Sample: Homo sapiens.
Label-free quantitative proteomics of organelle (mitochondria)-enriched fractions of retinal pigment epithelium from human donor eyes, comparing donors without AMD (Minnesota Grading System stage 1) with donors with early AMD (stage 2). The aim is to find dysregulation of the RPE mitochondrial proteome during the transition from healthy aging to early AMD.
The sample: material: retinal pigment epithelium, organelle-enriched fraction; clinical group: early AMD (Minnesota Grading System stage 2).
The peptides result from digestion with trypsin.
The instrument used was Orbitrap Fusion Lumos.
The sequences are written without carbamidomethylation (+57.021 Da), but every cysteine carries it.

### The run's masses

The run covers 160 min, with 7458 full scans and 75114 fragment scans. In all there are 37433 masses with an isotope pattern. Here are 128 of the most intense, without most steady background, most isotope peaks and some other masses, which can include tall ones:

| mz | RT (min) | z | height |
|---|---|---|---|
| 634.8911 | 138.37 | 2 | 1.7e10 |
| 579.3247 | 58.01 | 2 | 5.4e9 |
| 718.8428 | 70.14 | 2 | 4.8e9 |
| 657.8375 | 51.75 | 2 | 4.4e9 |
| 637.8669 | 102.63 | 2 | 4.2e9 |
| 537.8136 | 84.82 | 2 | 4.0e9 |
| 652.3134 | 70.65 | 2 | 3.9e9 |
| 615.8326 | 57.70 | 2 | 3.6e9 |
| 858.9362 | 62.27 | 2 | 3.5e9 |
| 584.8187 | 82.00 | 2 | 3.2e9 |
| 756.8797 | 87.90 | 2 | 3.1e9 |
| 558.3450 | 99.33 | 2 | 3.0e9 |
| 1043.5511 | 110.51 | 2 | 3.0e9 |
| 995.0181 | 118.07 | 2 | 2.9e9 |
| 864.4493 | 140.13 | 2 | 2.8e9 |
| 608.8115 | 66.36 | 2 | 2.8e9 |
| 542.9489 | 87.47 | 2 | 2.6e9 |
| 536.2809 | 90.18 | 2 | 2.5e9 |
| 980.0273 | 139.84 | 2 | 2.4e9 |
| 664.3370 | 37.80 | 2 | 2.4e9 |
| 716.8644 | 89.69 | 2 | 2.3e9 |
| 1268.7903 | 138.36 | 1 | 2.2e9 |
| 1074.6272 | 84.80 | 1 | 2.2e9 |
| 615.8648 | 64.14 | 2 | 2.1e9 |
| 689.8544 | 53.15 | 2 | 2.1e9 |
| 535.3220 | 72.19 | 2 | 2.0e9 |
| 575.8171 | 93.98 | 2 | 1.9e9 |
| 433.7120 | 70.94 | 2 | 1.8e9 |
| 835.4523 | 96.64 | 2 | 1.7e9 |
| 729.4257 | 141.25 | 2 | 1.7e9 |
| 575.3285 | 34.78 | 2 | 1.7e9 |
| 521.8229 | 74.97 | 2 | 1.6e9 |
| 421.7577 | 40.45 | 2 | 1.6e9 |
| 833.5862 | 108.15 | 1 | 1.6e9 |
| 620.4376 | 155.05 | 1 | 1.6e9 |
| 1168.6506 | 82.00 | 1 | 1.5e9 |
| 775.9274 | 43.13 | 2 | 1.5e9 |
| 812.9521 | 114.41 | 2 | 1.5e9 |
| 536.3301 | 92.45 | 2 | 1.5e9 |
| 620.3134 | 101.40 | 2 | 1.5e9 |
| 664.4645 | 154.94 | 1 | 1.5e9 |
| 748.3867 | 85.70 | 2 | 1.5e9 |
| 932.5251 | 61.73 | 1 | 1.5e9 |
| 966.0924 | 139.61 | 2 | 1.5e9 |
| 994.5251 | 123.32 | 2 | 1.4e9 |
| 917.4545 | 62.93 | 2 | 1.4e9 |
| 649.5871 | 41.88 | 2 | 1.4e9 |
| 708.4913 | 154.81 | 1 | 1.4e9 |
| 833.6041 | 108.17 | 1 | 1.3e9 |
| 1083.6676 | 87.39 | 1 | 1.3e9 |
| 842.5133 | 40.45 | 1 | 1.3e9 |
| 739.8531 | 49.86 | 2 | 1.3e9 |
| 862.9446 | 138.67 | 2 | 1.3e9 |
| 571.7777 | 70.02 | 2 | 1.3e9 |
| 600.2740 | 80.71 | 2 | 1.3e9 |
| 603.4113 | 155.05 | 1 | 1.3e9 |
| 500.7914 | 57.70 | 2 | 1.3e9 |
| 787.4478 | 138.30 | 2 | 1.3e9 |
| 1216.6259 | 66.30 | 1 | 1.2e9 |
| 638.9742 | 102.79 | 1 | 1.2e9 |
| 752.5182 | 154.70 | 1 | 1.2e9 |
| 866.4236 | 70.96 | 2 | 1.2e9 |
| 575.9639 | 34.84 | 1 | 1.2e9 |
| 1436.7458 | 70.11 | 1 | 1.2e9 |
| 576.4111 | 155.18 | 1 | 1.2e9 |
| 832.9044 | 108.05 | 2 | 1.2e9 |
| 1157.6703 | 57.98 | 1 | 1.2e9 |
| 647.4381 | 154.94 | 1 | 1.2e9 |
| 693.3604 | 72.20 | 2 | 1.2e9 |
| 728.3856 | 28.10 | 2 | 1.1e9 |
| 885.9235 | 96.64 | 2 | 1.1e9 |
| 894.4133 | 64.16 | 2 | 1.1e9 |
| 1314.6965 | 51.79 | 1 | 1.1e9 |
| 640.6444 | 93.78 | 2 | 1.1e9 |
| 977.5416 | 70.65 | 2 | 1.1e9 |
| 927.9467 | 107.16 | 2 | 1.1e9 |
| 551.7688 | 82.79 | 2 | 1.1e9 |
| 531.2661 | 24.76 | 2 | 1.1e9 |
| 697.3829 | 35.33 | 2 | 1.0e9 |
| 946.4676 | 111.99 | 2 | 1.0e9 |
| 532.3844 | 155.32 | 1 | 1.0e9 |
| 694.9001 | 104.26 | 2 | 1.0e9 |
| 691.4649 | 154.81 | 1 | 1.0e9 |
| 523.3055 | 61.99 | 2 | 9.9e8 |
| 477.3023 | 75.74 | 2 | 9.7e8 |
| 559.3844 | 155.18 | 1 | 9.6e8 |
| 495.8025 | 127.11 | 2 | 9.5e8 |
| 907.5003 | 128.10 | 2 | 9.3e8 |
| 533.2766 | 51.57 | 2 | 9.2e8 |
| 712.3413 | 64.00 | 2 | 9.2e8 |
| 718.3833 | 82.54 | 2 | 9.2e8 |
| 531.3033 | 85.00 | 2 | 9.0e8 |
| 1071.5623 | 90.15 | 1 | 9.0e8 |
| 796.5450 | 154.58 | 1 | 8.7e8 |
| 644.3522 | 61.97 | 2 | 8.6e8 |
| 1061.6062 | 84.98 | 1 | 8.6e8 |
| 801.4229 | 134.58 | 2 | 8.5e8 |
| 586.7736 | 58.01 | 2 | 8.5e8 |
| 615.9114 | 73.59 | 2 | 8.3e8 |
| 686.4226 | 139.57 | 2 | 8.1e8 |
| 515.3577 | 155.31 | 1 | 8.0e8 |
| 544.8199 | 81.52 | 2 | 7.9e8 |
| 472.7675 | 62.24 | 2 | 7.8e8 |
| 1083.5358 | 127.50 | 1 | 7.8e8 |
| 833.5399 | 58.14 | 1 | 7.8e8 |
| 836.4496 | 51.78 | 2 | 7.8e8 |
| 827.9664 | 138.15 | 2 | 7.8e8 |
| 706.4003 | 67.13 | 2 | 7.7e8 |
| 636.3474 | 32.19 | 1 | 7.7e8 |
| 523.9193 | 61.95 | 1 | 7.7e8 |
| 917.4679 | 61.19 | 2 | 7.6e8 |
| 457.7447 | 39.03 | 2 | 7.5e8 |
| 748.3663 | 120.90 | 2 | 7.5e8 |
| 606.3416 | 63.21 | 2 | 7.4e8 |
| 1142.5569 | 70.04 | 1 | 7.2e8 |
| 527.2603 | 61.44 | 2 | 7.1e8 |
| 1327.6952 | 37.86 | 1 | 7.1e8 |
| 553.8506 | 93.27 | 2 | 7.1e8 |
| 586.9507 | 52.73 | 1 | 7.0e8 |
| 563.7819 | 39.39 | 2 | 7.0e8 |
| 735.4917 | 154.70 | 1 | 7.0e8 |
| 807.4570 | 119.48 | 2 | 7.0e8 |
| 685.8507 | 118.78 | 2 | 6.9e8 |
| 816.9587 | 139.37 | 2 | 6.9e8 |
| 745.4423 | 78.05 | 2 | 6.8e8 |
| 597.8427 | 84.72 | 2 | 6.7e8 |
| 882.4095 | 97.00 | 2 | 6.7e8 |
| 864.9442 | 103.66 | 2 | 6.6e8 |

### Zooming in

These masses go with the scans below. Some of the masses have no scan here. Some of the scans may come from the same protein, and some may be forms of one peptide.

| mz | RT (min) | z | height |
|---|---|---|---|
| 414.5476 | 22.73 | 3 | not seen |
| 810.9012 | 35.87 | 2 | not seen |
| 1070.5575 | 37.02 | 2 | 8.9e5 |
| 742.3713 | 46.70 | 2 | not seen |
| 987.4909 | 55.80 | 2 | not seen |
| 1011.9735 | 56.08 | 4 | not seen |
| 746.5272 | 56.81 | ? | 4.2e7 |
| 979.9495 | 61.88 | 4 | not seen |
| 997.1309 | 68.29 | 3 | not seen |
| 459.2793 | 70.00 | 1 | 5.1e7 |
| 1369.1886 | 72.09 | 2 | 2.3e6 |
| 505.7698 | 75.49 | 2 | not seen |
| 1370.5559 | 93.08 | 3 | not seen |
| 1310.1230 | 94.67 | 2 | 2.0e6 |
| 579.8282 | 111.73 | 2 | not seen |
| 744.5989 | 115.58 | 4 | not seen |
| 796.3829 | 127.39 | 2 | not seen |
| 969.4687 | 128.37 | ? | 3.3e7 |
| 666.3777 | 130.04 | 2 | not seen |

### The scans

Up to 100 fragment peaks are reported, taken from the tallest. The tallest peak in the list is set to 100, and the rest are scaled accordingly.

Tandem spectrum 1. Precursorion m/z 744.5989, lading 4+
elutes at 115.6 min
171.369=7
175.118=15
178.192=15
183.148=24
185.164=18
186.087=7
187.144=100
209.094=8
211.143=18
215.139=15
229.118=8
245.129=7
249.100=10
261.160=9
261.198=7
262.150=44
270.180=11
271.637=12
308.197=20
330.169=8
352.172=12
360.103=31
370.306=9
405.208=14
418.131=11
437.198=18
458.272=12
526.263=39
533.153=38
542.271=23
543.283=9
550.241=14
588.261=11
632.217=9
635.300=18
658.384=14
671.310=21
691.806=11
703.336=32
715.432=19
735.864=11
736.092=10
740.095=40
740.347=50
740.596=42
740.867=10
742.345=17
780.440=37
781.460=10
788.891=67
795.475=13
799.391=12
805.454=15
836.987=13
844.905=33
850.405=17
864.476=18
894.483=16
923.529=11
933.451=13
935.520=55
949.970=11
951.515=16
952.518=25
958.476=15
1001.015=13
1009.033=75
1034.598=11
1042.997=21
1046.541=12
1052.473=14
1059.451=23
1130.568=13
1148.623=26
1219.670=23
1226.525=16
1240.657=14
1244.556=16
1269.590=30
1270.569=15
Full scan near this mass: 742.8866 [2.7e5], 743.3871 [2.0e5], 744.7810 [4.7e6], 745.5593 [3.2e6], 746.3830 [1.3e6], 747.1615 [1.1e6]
Call: EPGFHFESMLSHPPIPIADMAEHTER (strong)
Source protein: Receptor-type tyrosine-protein phosphatase S (PTPRS, Q13332)
Annotation:
y1 +R	175.118
y3 +TE	405.208
y4 +H	542.271
y4++	271.637
y5 +E	671.310
y6 +A	742.345
y7++ +M	437.198
y9 +AD	1059.451
y11 +PI	1269.590
y11++	635.300
y14++ +PPI	788.891
y14+++	526.263
b10++	588.261
b2-H2O	209.094
b5-H2O	550.241
b15-H2O++	844.905
b17-H2O++	949.970
b19-H2O++	1042.997
parent-H2O++++	740.095
parent-NH3++++	740.347
internal-PPI	308.197
parent-NH3++++ isotope	740.596
Further peaks fit a co-eluting peptide: GVIANVALFDGVVSK, charge 2, m/z 744.92; its peaks: b3 270.180, y8 864.476, y9 935.520, y11 1148.623, y12 1219.670

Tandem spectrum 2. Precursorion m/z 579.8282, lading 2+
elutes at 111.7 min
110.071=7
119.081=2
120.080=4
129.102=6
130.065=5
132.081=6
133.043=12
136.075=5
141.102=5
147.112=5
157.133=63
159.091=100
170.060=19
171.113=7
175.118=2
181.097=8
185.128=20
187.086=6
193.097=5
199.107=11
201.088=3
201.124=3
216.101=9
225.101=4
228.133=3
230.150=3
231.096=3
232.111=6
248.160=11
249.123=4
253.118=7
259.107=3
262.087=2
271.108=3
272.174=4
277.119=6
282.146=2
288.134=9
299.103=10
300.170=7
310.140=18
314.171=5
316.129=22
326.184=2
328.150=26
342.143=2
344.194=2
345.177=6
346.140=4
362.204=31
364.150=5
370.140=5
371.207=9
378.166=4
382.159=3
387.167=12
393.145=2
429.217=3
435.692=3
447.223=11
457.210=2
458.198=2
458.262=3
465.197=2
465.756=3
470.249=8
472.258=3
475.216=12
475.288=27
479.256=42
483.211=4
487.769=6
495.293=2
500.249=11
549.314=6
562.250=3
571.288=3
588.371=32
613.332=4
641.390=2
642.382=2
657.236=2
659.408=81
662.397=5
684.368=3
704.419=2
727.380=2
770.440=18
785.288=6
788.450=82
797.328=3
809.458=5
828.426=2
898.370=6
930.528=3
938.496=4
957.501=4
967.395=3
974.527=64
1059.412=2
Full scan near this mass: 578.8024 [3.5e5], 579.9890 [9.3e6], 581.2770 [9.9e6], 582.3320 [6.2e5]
Call: ALWEALLNTK (very strong)
Source protein: Sec1 family domain-containing protein 2 (SCFD2, Q8WU76)
Annotation:
y1 +K	147.112
y2 +T	248.160
y3 +N	362.204
y4 +L	475.288
y5 +L	588.371
y6 +A	659.408
y7 +E	788.450
y8 +W	974.527
y8++	487.769
b2 +AL	185.128
b3 +W	371.207
b4 +E	500.249
b5 +A	571.288
b6 +L	684.368
y1-H2O	129.102
y2-H2O	230.150
y3-H2O	344.194
y3-NH3	345.177
y4-NH3	458.262
y6-NH3	642.382
y7-H2O	770.440
y8-NH3	957.501
y8-NH3++	479.256
a2	157.133
a4	472.258
internal-EA	201.088
internal-LN	228.133
internal-LW-CO	272.174
internal-WE-CO	288.134
internal-LW	300.170
internal-EAL	314.171
internal-WE	316.129
internal-WEA	387.167
imm(W)	159.091

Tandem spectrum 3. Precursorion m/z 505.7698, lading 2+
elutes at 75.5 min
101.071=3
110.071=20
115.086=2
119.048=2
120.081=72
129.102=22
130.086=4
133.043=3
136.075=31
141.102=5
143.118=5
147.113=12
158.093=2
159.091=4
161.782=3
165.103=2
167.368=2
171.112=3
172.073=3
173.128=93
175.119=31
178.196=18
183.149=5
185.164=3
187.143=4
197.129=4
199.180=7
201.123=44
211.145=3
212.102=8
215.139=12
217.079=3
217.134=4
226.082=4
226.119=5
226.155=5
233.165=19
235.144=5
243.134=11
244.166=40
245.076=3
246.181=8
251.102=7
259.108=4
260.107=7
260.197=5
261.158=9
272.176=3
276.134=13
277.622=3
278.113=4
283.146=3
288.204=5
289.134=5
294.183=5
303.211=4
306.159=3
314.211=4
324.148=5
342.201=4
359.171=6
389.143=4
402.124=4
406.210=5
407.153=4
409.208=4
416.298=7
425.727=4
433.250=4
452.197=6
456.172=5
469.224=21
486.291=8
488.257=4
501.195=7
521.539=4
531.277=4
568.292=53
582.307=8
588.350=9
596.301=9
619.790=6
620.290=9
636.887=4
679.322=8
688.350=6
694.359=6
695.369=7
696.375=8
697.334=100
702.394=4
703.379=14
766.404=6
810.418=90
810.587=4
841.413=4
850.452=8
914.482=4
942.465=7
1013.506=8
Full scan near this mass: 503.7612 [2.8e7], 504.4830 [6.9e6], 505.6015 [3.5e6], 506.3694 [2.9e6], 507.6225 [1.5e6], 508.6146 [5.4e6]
Call: SLIEVYMR (very strong)
Source protein: Alpha-N-acetylgalactosaminidase (NAGA, P17050)
Annotation:
y1 +R	175.119
y2 +M	306.159
y3 +Y	469.224
y4 +V	568.292
y5 +E	697.334
y6 +I	810.418
b2 +SL	201.123
b3 +I	314.211
y1-NH3	158.093
y2-NH3	289.134
y3-NH3	452.197
y4-NH3++	276.134
y5-H2O	679.322
a2	173.128
internal-IE-CO	215.139
internal-IE	243.134
internal-IEV	342.201
imm(Y)	136.075

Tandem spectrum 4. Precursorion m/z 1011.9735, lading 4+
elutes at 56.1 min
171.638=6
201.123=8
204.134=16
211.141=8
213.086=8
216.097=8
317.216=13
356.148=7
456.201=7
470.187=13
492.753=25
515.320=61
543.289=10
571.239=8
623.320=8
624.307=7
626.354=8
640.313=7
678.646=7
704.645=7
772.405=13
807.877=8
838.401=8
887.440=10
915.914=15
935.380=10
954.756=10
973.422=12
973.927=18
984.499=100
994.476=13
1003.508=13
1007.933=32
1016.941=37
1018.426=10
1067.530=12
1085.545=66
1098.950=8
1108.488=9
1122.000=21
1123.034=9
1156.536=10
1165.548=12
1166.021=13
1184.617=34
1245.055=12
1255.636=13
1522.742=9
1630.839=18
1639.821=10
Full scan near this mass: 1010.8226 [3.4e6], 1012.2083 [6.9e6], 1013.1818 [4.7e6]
Call: KHEEVSQFKEEGDASEDSPLSSASSQAVTPDEQPTLGK (strong)
Source protein: Ermin (ERMN, Q8TAM6)
Annotation:
y2 +GK	204.134
y3 +L	317.216
y5 +PT	515.320
y7 +EQ	772.405
y8 +D	887.440
y9 +P	984.499
y9++	492.753
y10 +T	1085.545
y11 +V	1184.617
y12 +A	1255.636
b5	623.320
b7 +SQ	838.401
b14++	807.877
b16++ +SE	915.914
b17++ +D	973.422
b18++ +S	1016.941
b20++ +PL	1122.000
b21++ +S	1165.548
y4-NH3++	201.123
y6-NH3	626.354
y10-H2O	1067.530
b18-H2O++	1007.933
b21-H2O++	1156.536
internal-PD	213.086
internal-SQ	216.097
internal-PDEQ	470.187
b17++ isotope	973.927

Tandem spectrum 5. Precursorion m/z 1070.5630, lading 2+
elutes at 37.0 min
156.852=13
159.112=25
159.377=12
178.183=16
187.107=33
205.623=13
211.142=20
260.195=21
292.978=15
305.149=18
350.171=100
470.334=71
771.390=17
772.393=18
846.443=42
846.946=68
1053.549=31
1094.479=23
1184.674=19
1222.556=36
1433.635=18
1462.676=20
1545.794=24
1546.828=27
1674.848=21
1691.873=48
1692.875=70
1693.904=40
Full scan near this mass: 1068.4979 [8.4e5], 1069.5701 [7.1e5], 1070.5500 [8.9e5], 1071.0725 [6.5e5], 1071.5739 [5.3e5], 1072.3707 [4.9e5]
Call: SVYVPGN[+0.9840]HTHQASYKPLLK (moderate)
Source protein: Sec1 family domain-containing protein 2 (SCFD2, Q8WU76), if the peptide is right
Annotation:
y2 +LK	260.195
y4 +PL	470.334
y10	1184.674
y15	1691.873
y15++	846.443
b2 +SV	187.107
b3 +Y	350.171
y15-NH3	1674.848
a2	159.112
internal-PL	211.142
y15++ isotope	846.946
y15 isotope	1692.875

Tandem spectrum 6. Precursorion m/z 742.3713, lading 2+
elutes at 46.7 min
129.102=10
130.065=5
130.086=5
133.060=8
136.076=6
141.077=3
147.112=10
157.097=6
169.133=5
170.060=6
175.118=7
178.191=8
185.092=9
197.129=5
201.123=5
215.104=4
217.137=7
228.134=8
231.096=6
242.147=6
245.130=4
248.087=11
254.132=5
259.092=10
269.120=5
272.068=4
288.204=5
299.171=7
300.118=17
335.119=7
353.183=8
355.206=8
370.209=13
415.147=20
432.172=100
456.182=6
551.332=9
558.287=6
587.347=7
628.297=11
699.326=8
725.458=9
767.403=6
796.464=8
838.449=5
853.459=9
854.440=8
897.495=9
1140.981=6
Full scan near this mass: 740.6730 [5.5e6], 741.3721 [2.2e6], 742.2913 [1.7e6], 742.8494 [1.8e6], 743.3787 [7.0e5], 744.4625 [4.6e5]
Call: VQAAVGTSAAPVPSDN (very strong)
Source protein: Apolipoprotein E (APOE, P02649)
Annotation:
y1 +N	133.060
y2 +D	248.087
y3 +S	335.119
y4 +P	432.172
y6 +PV	628.297
y7 +A	699.326
b2 +VQ	228.134
b3 +A	299.171
b4 +A	370.209
y4-NH3	415.147
b4-NH3	353.183
b9-H2O	767.403
internal-VG-CO	129.102
internal-VG	157.097
internal-PV-CO	169.133
internal-PS	185.092
internal-PV	197.129
internal-PSD	300.118

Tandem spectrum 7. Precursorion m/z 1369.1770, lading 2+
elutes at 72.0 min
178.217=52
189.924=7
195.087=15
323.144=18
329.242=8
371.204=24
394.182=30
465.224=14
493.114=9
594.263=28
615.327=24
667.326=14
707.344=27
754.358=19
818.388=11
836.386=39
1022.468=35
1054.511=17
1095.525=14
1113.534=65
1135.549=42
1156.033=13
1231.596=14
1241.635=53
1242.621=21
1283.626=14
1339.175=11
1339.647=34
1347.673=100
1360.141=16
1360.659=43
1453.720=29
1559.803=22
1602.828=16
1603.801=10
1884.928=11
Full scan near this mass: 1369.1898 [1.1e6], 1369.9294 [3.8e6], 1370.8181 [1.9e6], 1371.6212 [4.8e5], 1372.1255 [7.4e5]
Call: GHQAAEIEWLGFRKPSQ[+0.9840]ADMLHSK (weak); else GHQAAEIEWLGFRKPSQADMLHSK with an M+1 precursor (very weak)
Source protein: Ermin (ERMN, Q8TAM6)
Annotation (best match):
y3 +HSK	371.204
y5 +ML	615.327
y11	1242.621
y14 +GFR	1602.828
b2 +GH	195.087
b3 +Q	323.144
b4 +A	394.182
b5 +A	465.224
b6 +E	594.263
b7 +I	707.344
b8 +E	836.386
b9 +W	1022.468
b10 +L	1135.549
b12 +GF	1339.647
y16-NH3	1884.928
b8-H2O	818.388
parent-NH3++	1360.659

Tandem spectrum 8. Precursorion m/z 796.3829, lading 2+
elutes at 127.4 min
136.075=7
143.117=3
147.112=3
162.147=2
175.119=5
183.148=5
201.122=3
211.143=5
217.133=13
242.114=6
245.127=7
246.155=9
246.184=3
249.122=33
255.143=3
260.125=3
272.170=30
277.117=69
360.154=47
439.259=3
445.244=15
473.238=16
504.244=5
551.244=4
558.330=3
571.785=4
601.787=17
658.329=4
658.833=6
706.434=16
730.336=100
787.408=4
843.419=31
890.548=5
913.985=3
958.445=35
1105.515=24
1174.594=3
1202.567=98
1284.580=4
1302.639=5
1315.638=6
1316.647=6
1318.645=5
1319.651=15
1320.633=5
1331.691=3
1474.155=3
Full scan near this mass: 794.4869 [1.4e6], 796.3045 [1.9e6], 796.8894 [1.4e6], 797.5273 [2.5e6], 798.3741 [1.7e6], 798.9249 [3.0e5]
Call: FELPFDIPEEEAR (very strong)
Source protein: Protein unc-13 homolog B (UNC13B, O14795)
Annotation:
y1 +R	175.119
y2 +A	246.155
y4 +EE	504.244
y6 +PE	730.336
y7 +I	843.419
y8 +D	958.445
y9 +F	1105.515
y10 +P	1202.567
y10++	601.787
y11++ +L	658.329
b2 +FE	277.117
a2	249.122
internal-LP-CO	183.148
internal-LP	211.143
internal-PF-CO	217.133
internal-PF	245.127
internal-PFD	360.154
internal-LPFD	473.238
y11++ isotope	658.833

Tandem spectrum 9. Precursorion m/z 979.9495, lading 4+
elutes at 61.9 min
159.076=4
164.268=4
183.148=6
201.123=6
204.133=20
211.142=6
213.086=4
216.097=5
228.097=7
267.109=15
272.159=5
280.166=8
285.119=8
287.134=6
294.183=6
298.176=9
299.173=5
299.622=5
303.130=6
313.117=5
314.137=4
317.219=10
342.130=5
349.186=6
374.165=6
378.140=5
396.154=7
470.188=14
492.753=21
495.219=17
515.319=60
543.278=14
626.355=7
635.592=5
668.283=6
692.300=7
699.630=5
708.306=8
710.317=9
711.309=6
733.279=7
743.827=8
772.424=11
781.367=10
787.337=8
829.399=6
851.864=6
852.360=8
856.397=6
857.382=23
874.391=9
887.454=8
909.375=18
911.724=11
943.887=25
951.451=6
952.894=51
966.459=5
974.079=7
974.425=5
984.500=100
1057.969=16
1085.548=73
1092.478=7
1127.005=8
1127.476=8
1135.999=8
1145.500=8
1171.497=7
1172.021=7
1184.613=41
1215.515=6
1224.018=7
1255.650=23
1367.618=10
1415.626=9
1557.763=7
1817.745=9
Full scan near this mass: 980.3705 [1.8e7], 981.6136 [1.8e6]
Relative to scan 4, this peptide measures about 128.10 Da lighter. Recurring here: scan 4's y3, y5, y8, y9, y9++, y10, y11 and y12. Moved by the same mass, divided by the ion's charge: scan 4's b5 to 495.219 (b4 here), b7 to 710.317 (b6 here), b14++ to 743.827 (b13++ here), b16++ to 851.864 (b15++ here), b17++ to 909.375 (b16++ here).
Call: HEEVSQFKEEGDASEDSPLSSASSQAVTPDEQPTLGK (very strong)
Source protein: Ermin (ERMN, Q8TAM6)
Annotation:
y2 +GK	204.133
y3 +L	317.219
y5 +PT	515.319
y7 +EQ	772.424
y8 +D	887.454
y9 +P	984.500
y9++	492.753
y10 +T	1085.548
y10++	543.278
y11 +V	1184.613
y12 +A	1255.650
y15 +SSQ	1557.763
b2 +HE	267.109
b3 +E	396.154
b4 +V	495.219
b6 +SQ	710.317
b7 +F	857.382
b12	1415.626
b12++	708.306
b13++ +A	743.827
b14++ +S	787.337
b15++ +E	851.864
b16 +D	1817.745
b16++	909.375
b17++ +S	952.894
b17+++	635.592
b19++ +PL	1057.969
b23++	1224.018
b26+++ +SQA	911.724
y4-NH3++	201.123
y6-NH3	626.355
b3-H2O	378.140
b6-H2O	692.300
b17-H2O++	943.887
b20-H2O++	1092.478
b21-H2O++	1135.999
b22-H2O++	1171.497
b23-NH3++	1215.515
internal-AS	159.076
internal-PL-CO	183.148
internal-PL	211.142
internal-PD	213.086
internal-SQ	216.097
internal-AVT	272.159
internal-SPL-H2O	280.166
internal-SSQ-H2O	285.119
internal-SQA	287.134
internal-SPL	298.176
internal-QAV	299.173
internal-SSQ	303.130
internal-TPD	314.137
internal-PDE	342.130
internal-ASSQ	374.165
internal-PDEQ	470.188
b15++ isotope	852.360

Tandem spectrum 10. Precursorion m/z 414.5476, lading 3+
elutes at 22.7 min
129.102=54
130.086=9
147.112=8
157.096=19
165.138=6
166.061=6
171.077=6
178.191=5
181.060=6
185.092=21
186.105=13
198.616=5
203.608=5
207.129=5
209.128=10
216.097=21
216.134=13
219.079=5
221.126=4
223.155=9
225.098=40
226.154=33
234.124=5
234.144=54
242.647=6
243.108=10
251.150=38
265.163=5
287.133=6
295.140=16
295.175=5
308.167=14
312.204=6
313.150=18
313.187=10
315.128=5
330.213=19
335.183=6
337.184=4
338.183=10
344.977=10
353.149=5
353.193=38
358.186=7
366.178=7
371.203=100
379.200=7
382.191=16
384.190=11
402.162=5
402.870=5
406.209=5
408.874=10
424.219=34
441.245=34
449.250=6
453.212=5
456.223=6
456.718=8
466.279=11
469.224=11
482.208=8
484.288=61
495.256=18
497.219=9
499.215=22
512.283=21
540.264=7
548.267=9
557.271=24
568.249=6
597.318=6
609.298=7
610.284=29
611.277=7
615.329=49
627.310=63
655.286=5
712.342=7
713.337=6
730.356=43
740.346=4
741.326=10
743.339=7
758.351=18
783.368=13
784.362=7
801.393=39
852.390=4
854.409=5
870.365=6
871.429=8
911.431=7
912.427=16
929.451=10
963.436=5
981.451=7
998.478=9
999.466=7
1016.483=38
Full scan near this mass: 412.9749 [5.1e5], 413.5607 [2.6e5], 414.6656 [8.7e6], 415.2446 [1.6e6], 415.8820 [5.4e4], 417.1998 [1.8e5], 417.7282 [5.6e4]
Call: KPSQADMLHSK (very strong)
Source protein: Ermin (ERMN, Q8TAM6)
Annotation:
y1 +K	147.112
y2 +S	234.144
y3 +H	371.203
y3++	186.105
y4 +L	484.288
y4++	242.647
y5 +M	615.329
y5++	308.167
y6 +D	730.356
y7 +A	801.393
y8 +Q	929.451
y9 +S	1016.483
y10++ +P	557.271
b2 +KP	226.154
b3 +S	313.187
b3++	157.096
b4 +Q	441.245
b4++	221.126
b5 +A	512.283
b6 +D	627.310
b7 +M	758.351
b8 +L	871.429
b10++ +HS	548.267
y1-H2O	129.102
y1-NH3	130.086
y2-H2O	216.134
y3-H2O	353.193
y4-H2O	466.279
y5-H2O	597.318
y6-H2O	712.342
y7-NH3	784.362
y8-H2O	911.431
y8-NH3	912.427
y8-H2O++	456.223
y8-NH3++	456.718
y9-H2O	998.478
b2-NH3	209.128
b3-H2O	295.175
b4-NH3	424.219
b5-NH3	495.256
b6-H2O	609.298
b6-NH3	610.284
b7-H2O	740.346
b7-NH3	741.326
b8-NH3	854.409
parent-NH3+++	408.874
internal-PS	185.092
internal-SQ	216.097
internal-LH-CO	223.155
internal-HS	225.098
internal-LH	251.150
internal-SQA	287.133
internal-PSQ-H2O	295.140
internal-PSQ	313.150
internal-QAD	315.128
internal-LHS	338.183
internal-MLH	382.191
internal-PSQA	384.190
internal-SQAD	402.162
internal-MLHS	469.224
internal-DMLH	497.219
internal-PSQAD	499.215

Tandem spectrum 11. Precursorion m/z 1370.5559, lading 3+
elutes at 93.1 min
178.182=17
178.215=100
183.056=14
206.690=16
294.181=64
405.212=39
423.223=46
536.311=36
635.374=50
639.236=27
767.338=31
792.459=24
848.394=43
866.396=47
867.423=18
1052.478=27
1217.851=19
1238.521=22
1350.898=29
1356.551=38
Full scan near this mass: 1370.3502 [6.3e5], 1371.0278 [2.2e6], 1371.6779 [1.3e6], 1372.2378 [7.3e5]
Call: HDEEQKVWDEEIDDDDDDNCNN[+0.9840]DEDEVRVIEFK (very weak); else HDEEQKVWDEEIDDDDDDN[+0.9840]CNNDEDEVRVIEFK (very weak); else HDEEQKVWDEEIDDDDDDNCN[+0.9840]NDEDEVRVIEFK (very weak); else HDEEQKVWDEEIDDDDDDNCNNDEDEVRVIEFK with an M+1 precursor (very weak)
Source protein: Ermin (ERMN, Q8TAM6)
Annotation (best match):
y2 +FK	294.181
y3 +E	423.223
y4 +I	536.311
y5 +V	635.374
b5	639.236
b6 +K	767.338
b7 +V	866.396
b8 +W	1052.478
y3-H2O	405.212
b7-H2O	848.394

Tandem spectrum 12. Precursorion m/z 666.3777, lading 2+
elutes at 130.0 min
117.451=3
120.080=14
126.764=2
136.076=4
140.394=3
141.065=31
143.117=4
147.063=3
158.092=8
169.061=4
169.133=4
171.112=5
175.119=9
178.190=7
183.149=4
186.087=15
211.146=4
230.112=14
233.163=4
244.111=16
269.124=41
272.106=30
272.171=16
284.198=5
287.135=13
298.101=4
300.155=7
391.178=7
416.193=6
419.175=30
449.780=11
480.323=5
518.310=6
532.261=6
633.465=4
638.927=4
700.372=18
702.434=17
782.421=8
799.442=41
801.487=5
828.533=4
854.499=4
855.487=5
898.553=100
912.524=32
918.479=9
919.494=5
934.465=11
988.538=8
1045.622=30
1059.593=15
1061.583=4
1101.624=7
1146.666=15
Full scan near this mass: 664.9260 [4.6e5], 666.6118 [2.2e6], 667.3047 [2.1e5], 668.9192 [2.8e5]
Call: NATFPVAIVMLR (very strong)
Source protein: Deoxyribose-phosphate aldolase (DERA, Q9Y315)
Annotation:
y1 +R	175.119
y4 +VML	518.310
y6 +AI	702.434
y8 +PV	898.553
y8++	449.780
y9 +F	1045.622
y10 +T	1146.666
b2 +NA	186.087
b3 +T	287.135
b2-NH3	169.061
b3-H2O	269.124
b4-H2O	416.193
a2	158.092
internal-VA-CO	143.117
internal-VA	171.112
internal-VAI	284.198
imm(F)	120.080

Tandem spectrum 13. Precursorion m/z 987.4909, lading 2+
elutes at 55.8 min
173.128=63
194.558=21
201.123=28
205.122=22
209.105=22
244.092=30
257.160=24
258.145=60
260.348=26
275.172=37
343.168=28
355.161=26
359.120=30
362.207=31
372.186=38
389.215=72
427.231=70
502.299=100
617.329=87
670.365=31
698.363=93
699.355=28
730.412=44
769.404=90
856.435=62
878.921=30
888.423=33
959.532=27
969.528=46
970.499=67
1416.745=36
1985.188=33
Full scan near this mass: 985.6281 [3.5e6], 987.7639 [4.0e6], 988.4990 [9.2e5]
Call: SLQDDSKNENLLDLNQK (strong)
Source protein: Bridge-like lipid transfer protein family member 2 (BLTP2, Q14667)
Annotation:
y2 +QK	275.172
y3 +N	389.215
y4 +L	502.299
y5 +D	617.329
y6 +L	730.412
b2 +SL	201.123
y2-H2O	257.160
y2-NH3	258.145
y3-NH3	372.186
y15-NH3++	878.921
a2	173.128
internal-QD	244.092
internal-QDD	359.120

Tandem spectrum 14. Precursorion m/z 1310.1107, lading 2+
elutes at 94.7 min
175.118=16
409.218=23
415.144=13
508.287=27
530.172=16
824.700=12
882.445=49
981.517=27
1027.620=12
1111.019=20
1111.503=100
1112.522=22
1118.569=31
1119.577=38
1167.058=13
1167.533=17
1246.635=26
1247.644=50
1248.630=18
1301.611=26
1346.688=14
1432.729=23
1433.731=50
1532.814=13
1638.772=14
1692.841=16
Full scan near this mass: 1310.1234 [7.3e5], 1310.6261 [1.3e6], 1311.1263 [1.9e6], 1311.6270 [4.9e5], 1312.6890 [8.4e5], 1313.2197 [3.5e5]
Call: LGVEPSDDDCVSVQHVCTIVSFR (strong)
Source protein: Hexokinase-1 (HK1, P19367)
Annotation:
y1 +R	175.118
y3 +SF	409.218
y4 +V	508.287
y7 +CTI	882.445
y8 +V	981.517
y9 +H	1118.569
y10 +Q	1246.635
y12 +SV	1432.729
parent-NH3++	1301.611
internal-PSDD	415.144
internal-PSDDD	530.172
y9 isotope	1119.577

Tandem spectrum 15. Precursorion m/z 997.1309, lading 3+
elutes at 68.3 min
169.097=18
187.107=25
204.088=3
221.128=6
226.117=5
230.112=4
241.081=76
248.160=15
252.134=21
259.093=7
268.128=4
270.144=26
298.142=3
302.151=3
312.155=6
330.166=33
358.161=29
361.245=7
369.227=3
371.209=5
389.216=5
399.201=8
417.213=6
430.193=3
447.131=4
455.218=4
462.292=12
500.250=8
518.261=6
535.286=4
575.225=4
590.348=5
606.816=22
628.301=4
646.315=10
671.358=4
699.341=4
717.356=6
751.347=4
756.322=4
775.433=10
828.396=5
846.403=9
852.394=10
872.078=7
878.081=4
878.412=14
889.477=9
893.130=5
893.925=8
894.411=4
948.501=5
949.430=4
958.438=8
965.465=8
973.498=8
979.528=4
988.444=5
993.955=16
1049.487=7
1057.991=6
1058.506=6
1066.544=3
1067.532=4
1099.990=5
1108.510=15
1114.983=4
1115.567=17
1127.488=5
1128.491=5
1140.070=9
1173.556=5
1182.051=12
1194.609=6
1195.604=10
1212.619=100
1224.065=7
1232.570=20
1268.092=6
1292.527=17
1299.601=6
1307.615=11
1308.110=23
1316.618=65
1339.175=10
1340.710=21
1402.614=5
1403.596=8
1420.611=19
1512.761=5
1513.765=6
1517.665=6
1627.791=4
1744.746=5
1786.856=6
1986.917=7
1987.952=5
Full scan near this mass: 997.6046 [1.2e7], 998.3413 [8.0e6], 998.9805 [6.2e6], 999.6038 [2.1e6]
Call: [+42.0106]-TDVPATFTQAECNGDKPPENGQQTITK (very strong)
Source protein: Ermin (ERMN, Q8TAM6)
Annotation:
y2 +TK	248.160
y3 +I	361.245
y4 +T	462.292
y5 +Q	590.348
y7 +GQ	775.433
y8 +N	889.477
y10 +PE	1115.567
y11 +P	1212.619
y11++	606.816
y12 +K	1340.710
y14 +GD	1512.761
y16 +CN	1786.856
y16++	893.925
y17++ +E	958.438
y18 +A	1986.917
y18++	993.955
y19++ +Q	1057.991
y20++ +T	1108.510
y21++ +F	1182.051
y22++ +T	1232.570
y23++ +A	1268.092
y24++ +P	1316.618
y24+++	878.081
b2 +[+42.0106]-TD	259.093
b3 +V	358.161
b4 +P	455.218
y11-H2O	1194.609
y11-NH3	1195.604
y17-H2O++	949.430
y19-NH3++	1049.487
y20-NH3++	1099.990
y22-NH3++	1224.065
y24-H2O++	1307.615
y24-NH3++	1308.110
b2-H2O	241.081
b21-H2O++	1127.488
a3	330.166
internal-PA	169.097
internal-TQ	230.112
internal-PAT-H2O	252.134
internal-PAT	270.144
internal-DVP	312.155
internal-PATF	417.213
internal-TQAE	430.193
internal-CNGD	447.131
internal-PATFT	518.261
internal-PATFTQ	646.315
y14 isotope	1513.765

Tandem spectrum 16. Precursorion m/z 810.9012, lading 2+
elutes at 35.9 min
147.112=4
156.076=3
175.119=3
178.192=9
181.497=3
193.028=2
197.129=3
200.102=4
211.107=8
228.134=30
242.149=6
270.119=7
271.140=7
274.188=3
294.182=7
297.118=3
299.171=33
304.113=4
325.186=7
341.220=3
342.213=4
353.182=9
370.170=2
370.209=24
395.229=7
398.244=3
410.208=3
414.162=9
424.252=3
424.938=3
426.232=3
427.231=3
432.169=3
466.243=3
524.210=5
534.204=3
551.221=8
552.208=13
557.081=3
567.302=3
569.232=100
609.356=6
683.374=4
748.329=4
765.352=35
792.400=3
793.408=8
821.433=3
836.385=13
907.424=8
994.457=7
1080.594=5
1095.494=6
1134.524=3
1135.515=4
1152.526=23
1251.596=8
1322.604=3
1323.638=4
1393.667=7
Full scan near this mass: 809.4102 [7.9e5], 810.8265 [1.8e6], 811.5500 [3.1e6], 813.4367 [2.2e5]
Compared with scan 6, the neutral mass is about 137.06 Da heavier. Recurring here: scan 6's b2, b3 and b4. Moved by the same mass: that scan's y1 to 270.119 (y2 here), y4 to 569.232 (y5 here), y6 to 765.352 (y7 here), y7 to 836.385 (y8 here).
Call: VQAAVGTSAAPVPSDNH (very strong)
Source protein: Apolipoprotein E (APOE, P02649)
Annotation:
y1 +H	156.076
y2 +N	270.119
y5 +PSD	569.232
y7 +PV	765.352
y8 +A	836.385
y9 +A	907.424
y10 +S	994.457
y11 +T	1095.494
y12 +G	1152.526
y13 +V	1251.596
y15 +AA	1393.667
b2 +VQ	228.134
b3 +A	299.171
b4 +A	370.209
y5-H2O	551.221
y5-NH3	552.208
y7-NH3	748.329
y12-H2O	1134.524
b2-NH3	211.107
b4-NH3	353.182
a4	342.213
internal-PV	197.129
internal-QA	200.102
internal-AAV	242.149
internal-QAA	271.140
internal-PVP	294.182
internal-PSDN	414.162

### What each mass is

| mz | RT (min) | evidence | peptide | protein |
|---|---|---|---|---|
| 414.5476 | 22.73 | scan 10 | KPSQADMLHSK | ERMN |
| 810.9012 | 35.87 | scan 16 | VQAAVGTSAAPVPSDNH | APOE |
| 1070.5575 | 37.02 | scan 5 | SVYVPGN[+0.9840]HTHQASYKPLLK (uncertain) | SCFD2, if the peptide is right |
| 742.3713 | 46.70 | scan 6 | VQAAVGTSAAPVPSDN | APOE |
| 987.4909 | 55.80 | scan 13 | SLQDDSKNENLLDLNQK | BLTP2 |
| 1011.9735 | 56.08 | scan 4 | KHEEVSQFKEEGDASEDSPLSSASSQAVTPDEQPTLGK | ERMN |
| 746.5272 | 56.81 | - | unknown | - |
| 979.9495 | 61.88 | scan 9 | HEEVSQFKEEGDASEDSPLSSASSQAVTPDEQPTLGK | ERMN |
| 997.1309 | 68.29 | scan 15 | [+42.0106]-TDVPATFTQAECNGDKPPENGQQTITK | ERMN |
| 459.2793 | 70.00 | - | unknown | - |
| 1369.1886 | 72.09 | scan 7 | GHQAAEIEWLGFRKPSQ[+0.9840]ADMLHSK (uncertain) | ERMN |
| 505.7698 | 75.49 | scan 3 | SLIEVYMR | NAGA |
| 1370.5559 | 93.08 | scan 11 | HDEEQKVWDEEIDDDDDDNCNN[+0.9840]DEDEVRVIEFK (uncertain) | ERMN |
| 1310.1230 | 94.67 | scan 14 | LGVEPSDDDCVSVQHVCTIVSFR | HK1 |
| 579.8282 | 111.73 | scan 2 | ALWEALLNTK | SCFD2 |
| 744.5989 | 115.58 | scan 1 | EPGFHFESMLSHPPIPIADMAEHTER | PTPRS |
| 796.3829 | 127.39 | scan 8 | FELPFDIPEEEAR | UNC13B |
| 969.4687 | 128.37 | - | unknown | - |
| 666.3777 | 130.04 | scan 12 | NATFPVAIVMLR | DERA |

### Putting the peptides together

- Scans 4, 7, 9, 10, 11 and 15: 6 peptides of Ermin (ERMN, Q8TAM6). These scans cover residues 2-28, 151-207 and 209-246 of its 284 residues.
- Scans 6 and 16: 2 peptides of Apolipoprotein E (APOE, P02649). These scans cover residues 301-317 of its 317 residues.